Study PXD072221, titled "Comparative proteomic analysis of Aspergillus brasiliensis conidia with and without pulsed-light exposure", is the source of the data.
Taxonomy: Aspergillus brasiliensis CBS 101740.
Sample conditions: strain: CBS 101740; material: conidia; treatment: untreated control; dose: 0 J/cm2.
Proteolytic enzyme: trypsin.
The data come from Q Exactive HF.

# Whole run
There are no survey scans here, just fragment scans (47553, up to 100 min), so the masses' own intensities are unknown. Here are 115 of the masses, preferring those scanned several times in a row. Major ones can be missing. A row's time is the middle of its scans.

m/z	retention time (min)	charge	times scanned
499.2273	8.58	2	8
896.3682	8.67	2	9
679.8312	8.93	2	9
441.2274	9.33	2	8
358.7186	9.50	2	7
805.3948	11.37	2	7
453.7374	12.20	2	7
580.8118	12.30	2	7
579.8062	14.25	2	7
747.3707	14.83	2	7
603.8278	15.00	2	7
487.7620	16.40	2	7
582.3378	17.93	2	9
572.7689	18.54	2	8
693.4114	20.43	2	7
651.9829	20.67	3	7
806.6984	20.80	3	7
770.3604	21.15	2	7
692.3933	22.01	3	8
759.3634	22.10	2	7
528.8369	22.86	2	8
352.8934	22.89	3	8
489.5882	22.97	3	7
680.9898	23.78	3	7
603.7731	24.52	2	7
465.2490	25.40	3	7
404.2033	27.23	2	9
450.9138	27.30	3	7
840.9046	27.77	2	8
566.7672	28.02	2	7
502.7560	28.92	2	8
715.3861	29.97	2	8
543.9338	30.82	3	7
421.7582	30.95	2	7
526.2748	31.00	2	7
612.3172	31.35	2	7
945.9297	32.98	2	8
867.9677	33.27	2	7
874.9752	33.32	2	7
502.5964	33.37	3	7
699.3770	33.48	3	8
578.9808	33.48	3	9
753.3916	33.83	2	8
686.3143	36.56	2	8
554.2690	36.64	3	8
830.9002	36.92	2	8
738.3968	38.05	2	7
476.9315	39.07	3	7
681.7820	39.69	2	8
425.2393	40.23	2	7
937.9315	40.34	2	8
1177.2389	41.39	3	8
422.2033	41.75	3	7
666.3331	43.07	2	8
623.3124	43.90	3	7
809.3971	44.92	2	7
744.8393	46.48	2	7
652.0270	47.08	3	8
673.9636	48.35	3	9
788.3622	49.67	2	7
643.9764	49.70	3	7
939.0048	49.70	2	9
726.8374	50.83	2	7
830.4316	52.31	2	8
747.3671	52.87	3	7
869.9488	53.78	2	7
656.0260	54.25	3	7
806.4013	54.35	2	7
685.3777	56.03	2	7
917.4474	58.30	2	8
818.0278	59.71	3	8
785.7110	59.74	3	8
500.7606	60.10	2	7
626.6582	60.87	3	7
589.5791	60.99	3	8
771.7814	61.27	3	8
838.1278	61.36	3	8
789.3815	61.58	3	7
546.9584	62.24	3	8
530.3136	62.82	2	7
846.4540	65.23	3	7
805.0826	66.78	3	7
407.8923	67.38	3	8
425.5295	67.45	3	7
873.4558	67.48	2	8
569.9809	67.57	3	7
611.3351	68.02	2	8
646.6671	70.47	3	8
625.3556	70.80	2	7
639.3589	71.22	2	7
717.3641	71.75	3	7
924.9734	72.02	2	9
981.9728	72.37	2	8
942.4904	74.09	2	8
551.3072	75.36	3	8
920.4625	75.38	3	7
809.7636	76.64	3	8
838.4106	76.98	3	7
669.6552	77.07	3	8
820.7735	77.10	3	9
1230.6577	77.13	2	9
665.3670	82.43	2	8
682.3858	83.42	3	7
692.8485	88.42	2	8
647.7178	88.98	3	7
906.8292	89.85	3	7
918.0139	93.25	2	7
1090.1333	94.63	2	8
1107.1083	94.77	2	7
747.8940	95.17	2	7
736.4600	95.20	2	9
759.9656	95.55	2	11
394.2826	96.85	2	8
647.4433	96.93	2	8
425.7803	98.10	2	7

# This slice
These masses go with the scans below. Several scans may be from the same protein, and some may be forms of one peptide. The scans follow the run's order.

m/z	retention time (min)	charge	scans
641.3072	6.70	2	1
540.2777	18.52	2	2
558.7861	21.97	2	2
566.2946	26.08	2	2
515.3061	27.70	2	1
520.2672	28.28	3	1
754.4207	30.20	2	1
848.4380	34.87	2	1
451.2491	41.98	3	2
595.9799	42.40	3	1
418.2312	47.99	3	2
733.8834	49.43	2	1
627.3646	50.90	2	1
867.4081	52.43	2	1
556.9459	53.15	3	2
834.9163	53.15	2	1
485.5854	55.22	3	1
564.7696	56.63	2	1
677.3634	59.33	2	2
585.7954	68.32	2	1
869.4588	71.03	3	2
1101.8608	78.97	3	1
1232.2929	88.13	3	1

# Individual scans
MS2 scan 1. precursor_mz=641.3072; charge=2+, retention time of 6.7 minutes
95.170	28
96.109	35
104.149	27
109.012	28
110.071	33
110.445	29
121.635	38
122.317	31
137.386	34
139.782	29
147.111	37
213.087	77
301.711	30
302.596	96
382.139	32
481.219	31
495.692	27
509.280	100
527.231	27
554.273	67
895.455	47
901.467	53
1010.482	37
Ion assignments: y_1 (147.111); y_4 (509.280); y_8 (895.455); y_9 (1010.482); y_10++ (554.273); imm(H) (110.071)
Ranking:
  SSPDSAEVPHQK [0.90]
From: Ubiquitin carboxyl-terminal hydrolase (ASPBRDRAFT_191639, A0A1L9UV15)

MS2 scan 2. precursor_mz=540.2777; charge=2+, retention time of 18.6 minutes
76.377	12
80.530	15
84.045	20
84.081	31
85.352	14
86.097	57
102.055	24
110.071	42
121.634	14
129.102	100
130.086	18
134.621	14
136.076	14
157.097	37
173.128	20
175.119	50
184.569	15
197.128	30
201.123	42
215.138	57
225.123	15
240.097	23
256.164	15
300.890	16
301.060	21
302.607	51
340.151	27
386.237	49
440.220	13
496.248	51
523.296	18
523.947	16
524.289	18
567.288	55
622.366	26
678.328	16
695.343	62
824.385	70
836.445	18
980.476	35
Ion assignments: y_1 (175.119); y_4 (496.248); y_5 (567.288); y_6 (695.343); y_7 (824.385); y_9 (980.476); b_2 (157.097); b_3 (256.164); a_2 (129.102); imm(E-H2O) (84.045); imm(E) (102.055); imm(Y) (136.076)
Ranking:
  VGVEQAGTYR [0.99]
From: 1,4-alpha-glucan-branching enzyme (ASPBRDRAFT_165825, A0A1L9UZT2)

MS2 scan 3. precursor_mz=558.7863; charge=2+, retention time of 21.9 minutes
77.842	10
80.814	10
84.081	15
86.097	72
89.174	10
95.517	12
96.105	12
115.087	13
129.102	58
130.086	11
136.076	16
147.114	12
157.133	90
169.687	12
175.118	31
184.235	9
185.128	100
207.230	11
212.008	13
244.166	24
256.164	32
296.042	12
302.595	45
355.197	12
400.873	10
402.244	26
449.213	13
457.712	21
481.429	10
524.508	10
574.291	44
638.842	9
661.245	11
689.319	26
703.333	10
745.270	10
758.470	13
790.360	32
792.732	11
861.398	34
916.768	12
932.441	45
Ion assignments: y_1 (175.118); y_3 (402.244); y_5 (574.291); y_6 (689.319); y_7 (790.360); y_8 (861.398); y_9 (932.441); b_2 (185.128); b_3 (256.164); a_2 (157.133); imm(L/I) (86.097)
Ranking:
  ALAATDGDLNR [0.99]
From: Ubiquitin carboxyl-terminal hydrolase (ASPBRDRAFT_191639, A0A1L9UV15)

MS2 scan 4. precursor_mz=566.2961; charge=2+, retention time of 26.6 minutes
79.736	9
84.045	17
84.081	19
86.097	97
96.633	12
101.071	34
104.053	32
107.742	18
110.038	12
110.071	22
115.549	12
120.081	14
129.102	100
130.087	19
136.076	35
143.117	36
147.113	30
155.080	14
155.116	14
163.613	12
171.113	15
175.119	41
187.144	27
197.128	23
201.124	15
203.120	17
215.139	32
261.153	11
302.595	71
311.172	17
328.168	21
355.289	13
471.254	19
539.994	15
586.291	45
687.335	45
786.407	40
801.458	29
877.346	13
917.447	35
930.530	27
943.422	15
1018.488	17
Ion assignments: y_1 (175.119); y_5 (586.291); y_6 (687.335); y_7 (786.407); y_8 (917.447); y_9 (1018.488); b_2 (215.139); b_2-H2O (197.128); b_3-H2O (328.168); a_2 (187.144); imm(E-H2O) (84.045); imm(L/I) (86.097); imm(Q) (101.071); imm(M) (104.053)
Ranking:
  ITMVTPQGER [0.99]
From: 1,4-alpha-glucan-branching enzyme (ASPBRDRAFT_165825, A0A1L9UZT2)

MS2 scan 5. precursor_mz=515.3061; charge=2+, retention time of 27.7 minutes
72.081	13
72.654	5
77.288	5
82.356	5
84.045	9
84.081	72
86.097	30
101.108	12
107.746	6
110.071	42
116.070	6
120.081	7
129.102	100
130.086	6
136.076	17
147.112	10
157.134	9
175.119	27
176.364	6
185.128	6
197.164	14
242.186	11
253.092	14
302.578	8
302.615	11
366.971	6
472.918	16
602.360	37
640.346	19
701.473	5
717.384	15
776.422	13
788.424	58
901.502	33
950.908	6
Ion assignments: y_1 (175.119); y_6 (602.360); y_7 (717.384); y_8 (788.424); y_9 (901.502); b_2 (242.186); a_1 (101.108); imm(K-NH3) (84.081); imm(L/I) (86.097)
Ranking:
  KLADGILSGR [0.99]
From: Ubiquitin carboxyl-terminal hydrolase (ASPBRDRAFT_191639, A0A1L9UV15)

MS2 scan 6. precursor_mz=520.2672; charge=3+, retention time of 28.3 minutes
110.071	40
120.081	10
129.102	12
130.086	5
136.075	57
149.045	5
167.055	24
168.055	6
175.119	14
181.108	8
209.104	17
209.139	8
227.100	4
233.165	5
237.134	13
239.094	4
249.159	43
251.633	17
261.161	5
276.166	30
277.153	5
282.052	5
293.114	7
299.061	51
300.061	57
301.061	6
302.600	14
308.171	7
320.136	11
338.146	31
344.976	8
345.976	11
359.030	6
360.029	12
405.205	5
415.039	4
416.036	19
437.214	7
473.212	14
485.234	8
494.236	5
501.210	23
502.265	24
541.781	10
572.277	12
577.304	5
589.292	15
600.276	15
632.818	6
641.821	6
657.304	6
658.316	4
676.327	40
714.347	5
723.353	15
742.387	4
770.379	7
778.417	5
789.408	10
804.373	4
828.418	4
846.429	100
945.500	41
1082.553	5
Ion assignments: y_1 (175.119); y_2 (276.166); y_3 (405.205); y_4 (502.265); y_4++ (251.633); y_5 (589.292); y_6 (676.327); y_7 (789.408); y_8 (846.429); y_9 (945.500); y_10 (1082.553); y_10++ (541.781); y_11++ (577.304); y_12++ (641.821); y_13++ (723.353); b_2 (277.153); b_7 (770.379); y_4-NH3 (485.234); y_6-H2O (658.316); y_8-H2O (828.418); y_12-H2O++ (632.818); y_13-H2O++ (714.347); a_2 (249.159); a_7 (742.387); internal-AH-CO (181.108); internal-AH (209.104); internal-HV-CO (209.139); internal-PE (227.100); internal-HV (237.134); internal-YE (293.114); internal-AHV (308.171); internal-EAH-H2O (320.136); internal-EAH (338.146); internal-EAHV (437.214); internal-YEAH (501.210); imm(H) (110.071); imm(Y) (136.075)
Ranking:
  IYEAHVGISSPETR [0.99]
From: 1,4-alpha-glucan-branching enzyme (ASPBRDRAFT_165825, A0A1L9UZT2)

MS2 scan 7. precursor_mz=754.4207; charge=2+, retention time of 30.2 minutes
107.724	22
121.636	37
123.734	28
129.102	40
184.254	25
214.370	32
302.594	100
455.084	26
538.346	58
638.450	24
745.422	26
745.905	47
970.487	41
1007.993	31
Ion assignments: y_4 (538.346); b_8 (970.487); precursor-H2O++ (745.422); precursor-NH3++ (745.905)
Ranking:
  RQLNLTEDHLLR [0.60]
  something unlisted [0.40]
From: 1,4-alpha-glucan-branching enzyme (ASPBRDRAFT_165825, A0A1L9UZT2), if the peptide is right

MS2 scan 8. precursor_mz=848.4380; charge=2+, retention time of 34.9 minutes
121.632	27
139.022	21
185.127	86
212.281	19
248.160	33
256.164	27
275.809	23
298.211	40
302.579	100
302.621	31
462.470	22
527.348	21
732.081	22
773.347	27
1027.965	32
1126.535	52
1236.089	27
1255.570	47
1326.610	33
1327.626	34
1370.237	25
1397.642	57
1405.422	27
Ion assignments: y_2 (248.160); y_9 (1126.535); y_10 (1255.570); y_11 (1326.610); y_12 (1397.642); b_2 (185.127); b_3 (298.211); internal-AIA (256.164)
Ranking:
  LAIAAETDEDRYVTK with an M+1 precursor [0.90]
From: Ubiquitin carboxyl-terminal hydrolase (ASPBRDRAFT_191639, A0A1L9UV15)

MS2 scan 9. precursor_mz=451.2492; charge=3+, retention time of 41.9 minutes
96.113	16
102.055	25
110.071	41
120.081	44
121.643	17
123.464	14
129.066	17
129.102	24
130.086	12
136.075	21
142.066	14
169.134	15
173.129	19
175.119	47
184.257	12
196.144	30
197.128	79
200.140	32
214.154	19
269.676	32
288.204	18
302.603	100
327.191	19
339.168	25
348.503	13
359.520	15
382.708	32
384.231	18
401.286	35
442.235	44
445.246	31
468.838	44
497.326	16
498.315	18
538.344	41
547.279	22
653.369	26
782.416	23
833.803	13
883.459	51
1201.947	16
Ion assignments: y_1 (175.119); y_2 (288.204); y_3 (401.286); y_4 (538.344); y_4++ (269.676); y_5 (653.369); y_5++ (327.191); y_6 (782.416); y_7 (883.459); y_7++ (442.235); y_6-H2O++ (382.708); y_9-NH3++ (547.279); b_3-NH3 (339.168); a_2 (214.154); precursor-H2O+++ (445.246); imm(E) (102.055); imm(H) (110.071)
Ranking:
  QLNLTEDHLLR [0.99]
From: 1,4-alpha-glucan-branching enzyme (ASPBRDRAFT_165825, A0A1L9UZT2)

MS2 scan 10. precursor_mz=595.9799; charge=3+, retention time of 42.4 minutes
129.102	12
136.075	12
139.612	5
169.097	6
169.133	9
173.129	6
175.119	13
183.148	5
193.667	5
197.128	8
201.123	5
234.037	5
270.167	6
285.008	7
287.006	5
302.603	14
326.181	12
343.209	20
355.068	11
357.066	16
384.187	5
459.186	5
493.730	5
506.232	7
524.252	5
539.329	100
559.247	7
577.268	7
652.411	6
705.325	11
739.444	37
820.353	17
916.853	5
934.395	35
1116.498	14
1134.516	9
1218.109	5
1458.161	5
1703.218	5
Ion assignments: y_1 (175.119); y_3 (343.209); y_5 (539.329); y_5++ (270.167); y_6 (652.411); y_7 (739.444); b_4 (506.232); b_5 (577.268); b_6 (705.325); b_7 (820.353); b_8 (934.395); b_9++ (524.252); b_10 (1134.516); y_3-NH3 (326.181); b_8-NH3++ (459.186); b_10-H2O (1116.498); b_10-NH3++ (559.247); internal-PA (169.097); internal-PV-CO (169.133); internal-IS-CO (173.129); internal-PV (197.128); internal-IS (201.123); imm(Y) (136.075)
Ranking:
  YRADAQDNISIPVPAR [0.99]
From: Ubiquitin carboxyl-terminal hydrolase (ASPBRDRAFT_191639, A0A1L9UV15)

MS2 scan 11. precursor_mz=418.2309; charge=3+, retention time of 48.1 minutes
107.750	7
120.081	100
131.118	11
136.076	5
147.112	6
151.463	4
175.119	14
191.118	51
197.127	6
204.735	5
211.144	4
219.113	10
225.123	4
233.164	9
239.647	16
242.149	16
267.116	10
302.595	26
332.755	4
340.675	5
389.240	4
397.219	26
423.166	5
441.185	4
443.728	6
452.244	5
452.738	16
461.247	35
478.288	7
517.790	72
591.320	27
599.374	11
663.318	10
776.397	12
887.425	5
Ion assignments: none
Ranking: none found

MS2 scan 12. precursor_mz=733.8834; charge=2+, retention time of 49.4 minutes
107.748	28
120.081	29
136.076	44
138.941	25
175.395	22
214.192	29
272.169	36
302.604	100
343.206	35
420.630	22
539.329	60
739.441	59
Relative to scan 10, this peptide measures about 319.17 Da lighter. Shared peaks include that scan's y_3, y_5 and y_7.
Ion assignments: y_3 (343.206); y_5 (539.329); y_7 (739.441)
Ranking:
  ADAQDNISIPVPAR [0.60]
  something unlisted [0.40]
From: Ubiquitin carboxyl-terminal hydrolase (ASPBRDRAFT_191639, A0A1L9UV15), if the peptide is right

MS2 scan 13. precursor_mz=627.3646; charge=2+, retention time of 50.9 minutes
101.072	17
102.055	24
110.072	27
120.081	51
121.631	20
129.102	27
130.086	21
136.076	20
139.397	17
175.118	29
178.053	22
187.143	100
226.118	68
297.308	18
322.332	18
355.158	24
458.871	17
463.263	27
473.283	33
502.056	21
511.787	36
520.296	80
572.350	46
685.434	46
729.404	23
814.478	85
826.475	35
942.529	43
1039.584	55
Ion assignments: y_1 (175.118); y_4 (473.283); y_5 (572.350); y_6 (685.434); y_7 (814.478); y_8 (942.529); y_9 (1039.584); y_9++ (520.296); y_8-NH3++ (463.263); y_9-NH3++ (511.787); a_2 (187.143); internal-PQ (226.118); internal-PQE (355.158); imm(Q) (101.072); imm(E) (102.055)
Ranking:
  TLPQELVINAR [0.99]
From: Ubiquitin carboxyl-terminal hydrolase (ASPBRDRAFT_191639, A0A1L9UV15)

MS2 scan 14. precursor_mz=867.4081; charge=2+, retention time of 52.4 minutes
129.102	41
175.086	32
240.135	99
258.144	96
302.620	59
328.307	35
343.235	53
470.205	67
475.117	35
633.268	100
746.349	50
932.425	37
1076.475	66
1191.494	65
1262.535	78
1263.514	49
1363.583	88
Ion assignments: y_3 (470.205); y_4 (633.268); y_5 (746.349); y_7 (932.425); y_9 (1076.475); y_10 (1191.494); y_11 (1262.535); y_12 (1363.583); b_3 (258.144); y_1-H2O (129.102); b_3-H2O (240.135)
Ranking:
  LGSITADGSADIYC(+57.02)YK [0.99]
From: Ubiquitin carboxyl-terminal hydrolase (ASPBRDRAFT_191639, A0A1L9UV15)

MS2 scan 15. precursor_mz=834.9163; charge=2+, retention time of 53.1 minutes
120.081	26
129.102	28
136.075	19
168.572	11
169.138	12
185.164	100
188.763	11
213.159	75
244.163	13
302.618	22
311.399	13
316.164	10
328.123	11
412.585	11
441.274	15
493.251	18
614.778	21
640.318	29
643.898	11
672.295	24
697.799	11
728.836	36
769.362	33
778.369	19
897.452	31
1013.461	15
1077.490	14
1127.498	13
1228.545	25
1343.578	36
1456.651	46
Ion assignments: y_5 (493.251); y_6 (640.318); y_7 (769.362); y_8 (897.452); y_10 (1127.498); y_11 (1228.545); y_11++ (614.778); y_12 (1343.578); y_12++ (672.295); y_13 (1456.651); y_13++ (728.836); y_14++ (778.369); b_2 (213.159); b_4 (441.274); a_2 (185.164); imm(F) (120.081)
Ranking:
  IVLDTDDKEFGGFGR [0.99]
From: 1,4-alpha-glucan-branching enzyme (ASPBRDRAFT_165825, A0A1L9UZT2)

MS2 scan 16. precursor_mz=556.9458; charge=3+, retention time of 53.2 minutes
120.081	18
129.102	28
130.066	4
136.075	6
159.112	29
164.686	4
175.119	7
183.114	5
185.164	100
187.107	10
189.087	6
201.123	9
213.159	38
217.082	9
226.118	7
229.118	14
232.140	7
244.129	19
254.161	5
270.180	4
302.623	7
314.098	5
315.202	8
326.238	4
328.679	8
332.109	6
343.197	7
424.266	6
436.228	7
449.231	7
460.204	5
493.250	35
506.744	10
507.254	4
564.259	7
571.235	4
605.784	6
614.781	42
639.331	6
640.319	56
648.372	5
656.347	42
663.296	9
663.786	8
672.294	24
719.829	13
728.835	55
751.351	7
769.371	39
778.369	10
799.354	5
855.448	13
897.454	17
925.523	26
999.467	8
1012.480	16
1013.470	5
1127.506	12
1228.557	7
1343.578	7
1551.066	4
Same neutral mass as scan 15, at another charge and at about the same time. Shared peaks include that scan's y_8, y_10, y_11, y_11++, y_12, y_12++, y_13++ and y_14++.
Ion assignments: y_1 (175.119); y_2 (232.140); y_4 (436.228); y_5 (493.250); y_6 (640.319); y_8 (897.454); y_8++ (449.231); y_9 (1012.480); y_9++ (506.744); y_10 (1127.506); y_10++ (564.259); y_11 (1228.557); y_11++ (614.781); y_12 (1343.578); y_12++ (672.294); y_13++ (728.835); y_14++ (778.369); b_2 (213.159); y_7-H2O (751.351); y_12-NH3++ (663.786); y_13-H2O++ (719.829); b_6-H2O (639.331); a_2 (185.164); internal-DT-CO (189.087); internal-LD-CO (201.123); internal-DT (217.082); internal-LD (229.118); internal-DTD-H2O (314.098); internal-DTD (332.109); internal-TDDK (460.204); imm(F) (120.081)
Ranking:
  IVLDTDDKEFGGFGR [0.99]
From: 1,4-alpha-glucan-branching enzyme (ASPBRDRAFT_165825, A0A1L9UZT2)
Probably mixed in: SVGVLPPTWR, charge 2, m/z 556.32; its peaks: b_2 (187.107); b_3 (244.129); b_4 (343.197); y_5 (656.347); y_8 (925.523)

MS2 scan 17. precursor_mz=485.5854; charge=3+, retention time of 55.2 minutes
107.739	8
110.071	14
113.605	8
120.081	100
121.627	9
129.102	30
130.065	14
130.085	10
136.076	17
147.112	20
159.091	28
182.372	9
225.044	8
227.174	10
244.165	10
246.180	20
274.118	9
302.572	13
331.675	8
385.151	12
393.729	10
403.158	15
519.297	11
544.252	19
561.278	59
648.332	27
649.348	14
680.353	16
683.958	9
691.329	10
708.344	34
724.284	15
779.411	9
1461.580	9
Ion assignments: y_1 (147.112); y_2 (246.180); y_5 (648.332); b_4 (561.278); b_5 (708.344); y_1-H2O (129.102); y_1-NH3 (130.085); b_4-NH3 (544.252); a_5 (680.353); internal-SW (274.118); internal-ESW-H2O (385.151); internal-ESW (403.158); imm(F) (120.081); imm(W) (159.091)
Ranking:
  QRFEFVESWVK [0.99]
From: 1,4-alpha-glucan-branching enzyme (ASPBRDRAFT_165825, A0A1L9UZT2)

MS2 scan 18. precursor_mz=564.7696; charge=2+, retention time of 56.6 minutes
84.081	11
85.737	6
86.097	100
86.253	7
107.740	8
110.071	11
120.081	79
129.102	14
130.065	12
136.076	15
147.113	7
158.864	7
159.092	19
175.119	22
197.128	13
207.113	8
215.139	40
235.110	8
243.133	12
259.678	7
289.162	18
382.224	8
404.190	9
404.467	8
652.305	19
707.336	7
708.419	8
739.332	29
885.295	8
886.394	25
Ion assignments: y_1 (175.119); y_2 (289.162); y_3 (404.190); y_5 (652.305); y_6 (739.332); y_7 (886.394); b_2 (243.133); b_6-H2O (707.336); a_2 (215.139); imm(L/I) (86.097); imm(F) (120.081)
Ranking:
  ELFSFTDNR [0.99]
From: DUF1348 domain protein (ASPBRDRAFT_45261, A0A1L9UE67)

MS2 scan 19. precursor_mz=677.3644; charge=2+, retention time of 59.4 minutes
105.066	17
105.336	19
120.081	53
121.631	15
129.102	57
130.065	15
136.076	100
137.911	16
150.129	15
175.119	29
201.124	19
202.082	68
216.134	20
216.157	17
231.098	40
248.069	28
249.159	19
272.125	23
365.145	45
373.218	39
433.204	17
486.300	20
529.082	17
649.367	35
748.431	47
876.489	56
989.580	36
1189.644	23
Ion assignments: y_1 (175.119); y_3 (373.218); y_4 (486.300); y_5 (649.367); y_6 (748.431); y_7 (876.489); y_8 (989.580); b_2 (202.082); b_3 (365.145); imm(Y) (136.076)
Ranking:
  SNYLQVYIPTR [0.99]
From: 1,4-alpha-glucan-branching enzyme (ASPBRDRAFT_165825, A0A1L9UZT2)

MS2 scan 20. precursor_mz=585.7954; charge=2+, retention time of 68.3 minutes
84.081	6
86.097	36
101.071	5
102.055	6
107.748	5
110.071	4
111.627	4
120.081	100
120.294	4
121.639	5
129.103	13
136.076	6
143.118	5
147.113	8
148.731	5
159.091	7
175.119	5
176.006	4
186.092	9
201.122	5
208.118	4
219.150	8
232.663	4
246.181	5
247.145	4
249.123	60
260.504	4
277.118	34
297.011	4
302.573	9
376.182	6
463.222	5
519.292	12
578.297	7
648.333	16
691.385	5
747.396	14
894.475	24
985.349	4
Against scan 17, the neutral mass is about 284.16 Da lighter. Shared peaks include scan 17's y_1, y_2 and y_5. Moved by the same mass: that scan's b_4 to 277.118 (b_2 here).
Ion assignments: y_1 (147.113); y_2 (246.181); y_4 (519.292); y_5 (648.333); y_6 (747.396); y_7 (894.475); b_2 (277.118); y_1-H2O (129.103); a_2 (249.123); internal-FV-CO (219.150); internal-FV (247.145); imm(K-NH3) (84.081); imm(E) (102.055); imm(F) (120.081); imm(W) (159.091)
Ranking:
  FEFVESWVK [0.99]
From: 1,4-alpha-glucan-branching enzyme (ASPBRDRAFT_165825, A0A1L9UZT2)

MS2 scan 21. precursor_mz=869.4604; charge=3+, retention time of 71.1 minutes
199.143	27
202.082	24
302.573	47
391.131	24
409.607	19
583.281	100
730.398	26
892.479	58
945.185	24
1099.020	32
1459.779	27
Ion assignments: y_5 (583.281); y_8 (892.479); y_14 (1459.779); y_14++ (730.398); b_2 (202.082)
Ranking:
  NSFGVWEITLPAKDGVPVIPHDSK [0.60]
  something unlisted [0.40]
From: 1,4-alpha-glucan-branching enzyme (ASPBRDRAFT_165825, A0A1L9UZT2), if the peptide is right

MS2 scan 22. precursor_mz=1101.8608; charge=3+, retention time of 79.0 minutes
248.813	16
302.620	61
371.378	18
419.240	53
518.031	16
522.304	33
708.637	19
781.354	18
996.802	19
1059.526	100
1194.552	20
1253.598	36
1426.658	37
Ion assignments: y_3 (419.240); y_8 (1059.526); y_10 (1253.598); y_25++ (1426.658); b_5 (522.304)
Ranking:
  LVTHALGGEGYLNFEGN(+0.98)EFGHPEWLDFPR with an M+1 precursor [0.25]
  LVTHALGGEGYLN(+0.98)FEGNEFGHPEWLDFPR with an M+1 precursor [0.20]
  LVTHALGGEGYLNFEGNEFGHPEWLDFPR with an M+2 precursor [0.15]
  something unlisted [0.40]
The extra dalton could be deamidation or an isotope peak.
From: 1,4-alpha-glucan-branching enzyme (ASPBRDRAFT_165825, A0A1L9UZT2), if the peptide is right

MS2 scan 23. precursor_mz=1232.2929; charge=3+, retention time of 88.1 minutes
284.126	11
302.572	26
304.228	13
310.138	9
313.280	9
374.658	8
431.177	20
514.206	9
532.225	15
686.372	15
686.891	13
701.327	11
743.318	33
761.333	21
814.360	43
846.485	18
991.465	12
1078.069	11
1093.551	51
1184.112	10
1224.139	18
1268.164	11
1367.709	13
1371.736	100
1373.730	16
Ion assignments: y_7 (846.485); y_11 (1371.736); y_11++ (686.372); y_19++ (1078.069); y_21++ (1184.112); y_23++ (1268.164); b_4 (431.177); b_5 (532.225); b_7 (761.333); y_22-NH3++ (1224.139); b_3-H2O (284.126); b_5-H2O (514.206); b_7-H2O (743.318); b_8-H2O (814.360); internal-PPD (310.138)
Ranking:
  (+42.01)-ASTETQTALQSAPPDGTGVIQLDPWLEPFRDALK [0.60]
  something unlisted [0.40]
From: 1,4-alpha-glucan-branching enzyme (ASPBRDRAFT_165825, A0A1L9UZT2), if the peptide is right

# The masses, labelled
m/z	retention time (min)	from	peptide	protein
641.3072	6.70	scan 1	SSPDSAEVPHQK	Ubiquitin carboxyl-terminal hydrolase (A0A1L9UV15)
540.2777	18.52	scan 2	VGVEQAGTYR	1,4-alpha-glucan-branching enzyme (A0A1L9UZT2)
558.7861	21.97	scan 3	ALAATDGDLNR	Ubiquitin carboxyl-terminal hydrolase (A0A1L9UV15)
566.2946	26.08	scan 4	ITMVTPQGER	1,4-alpha-glucan-branching enzyme (A0A1L9UZT2)
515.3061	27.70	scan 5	KLADGILSGR	Ubiquitin carboxyl-terminal hydrolase (A0A1L9UV15)
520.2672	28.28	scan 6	IYEAHVGISSPETR	1,4-alpha-glucan-branching enzyme (A0A1L9UZT2)
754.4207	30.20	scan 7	RQLNLTEDHLLR (uncertain)	1,4-alpha-glucan-branching enzyme (A0A1L9UZT2), if the peptide is right
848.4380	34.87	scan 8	LAIAAETDEDRYVTK with an M+1 precursor	Ubiquitin carboxyl-terminal hydrolase (A0A1L9UV15)
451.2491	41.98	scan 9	QLNLTEDHLLR	1,4-alpha-glucan-branching enzyme (A0A1L9UZT2)
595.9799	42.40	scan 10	YRADAQDNISIPVPAR	Ubiquitin carboxyl-terminal hydrolase (A0A1L9UV15)
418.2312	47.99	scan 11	unknown	-
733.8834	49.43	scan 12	ADAQDNISIPVPAR (uncertain)	Ubiquitin carboxyl-terminal hydrolase (A0A1L9UV15), if the peptide is right
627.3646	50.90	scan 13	TLPQELVINAR	Ubiquitin carboxyl-terminal hydrolase (A0A1L9UV15)
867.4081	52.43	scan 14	LGSITADGSADIYC(+57.02)YK	Ubiquitin carboxyl-terminal hydrolase (A0A1L9UV15)
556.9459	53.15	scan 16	IVLDTDDKEFGGFGR	1,4-alpha-glucan-branching enzyme (A0A1L9UZT2)
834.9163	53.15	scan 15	IVLDTDDKEFGGFGR	1,4-alpha-glucan-branching enzyme (A0A1L9UZT2)
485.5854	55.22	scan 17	QRFEFVESWVK	1,4-alpha-glucan-branching enzyme (A0A1L9UZT2)
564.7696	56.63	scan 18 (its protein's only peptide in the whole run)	ELFSFTDNR	DUF1348 domain protein (A0A1L9UE67) (rests on one peptide)
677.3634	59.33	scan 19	SNYLQVYIPTR	1,4-alpha-glucan-branching enzyme (A0A1L9UZT2)
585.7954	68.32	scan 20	FEFVESWVK	1,4-alpha-glucan-branching enzyme (A0A1L9UZT2)
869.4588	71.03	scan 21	NSFGVWEITLPAKDGVPVIPHDSK (uncertain)	1,4-alpha-glucan-branching enzyme (A0A1L9UZT2), if the peptide is right
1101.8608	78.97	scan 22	LVTHALGGEGYLNFEGN(+0.98)EFGHPEWLDFPR with an M+1 precursor (only a guess)	1,4-alpha-glucan-branching enzyme (A0A1L9UZT2), if the peptide is right
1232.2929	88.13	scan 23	(+42.01)-ASTETQTALQSAPPDGTGVIQLDPWLEPFRDALK (uncertain)	1,4-alpha-glucan-branching enzyme (A0A1L9UZT2), if the peptide is right

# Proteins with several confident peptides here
- Scans 1, 3, 5, 8, 10, 13 and 14: 7 peptides of Ubiquitin carboxyl-terminal hydrolase (ASPBRDRAFT_191639, A0A1L9UV15). These scans cover residues 91-105, 225-240, 354-363, 373-384, 455-470, 523-533 and 668-678 of its 780 residues. Scan 12 may belong here too.
- Scans 2, 4, 6, 9, 15, 16, 17, 19 and 20: 8 peptides of 1,4-alpha-glucan-branching enzyme (ASPBRDRAFT_165825, A0A1L9UZT2). These scans cover residues 36-46, 132-141, 190-203, 557-567, 629-653 and 671-681 of its 692 residues. Scans 7, 21, 22 and 23 may belong here too.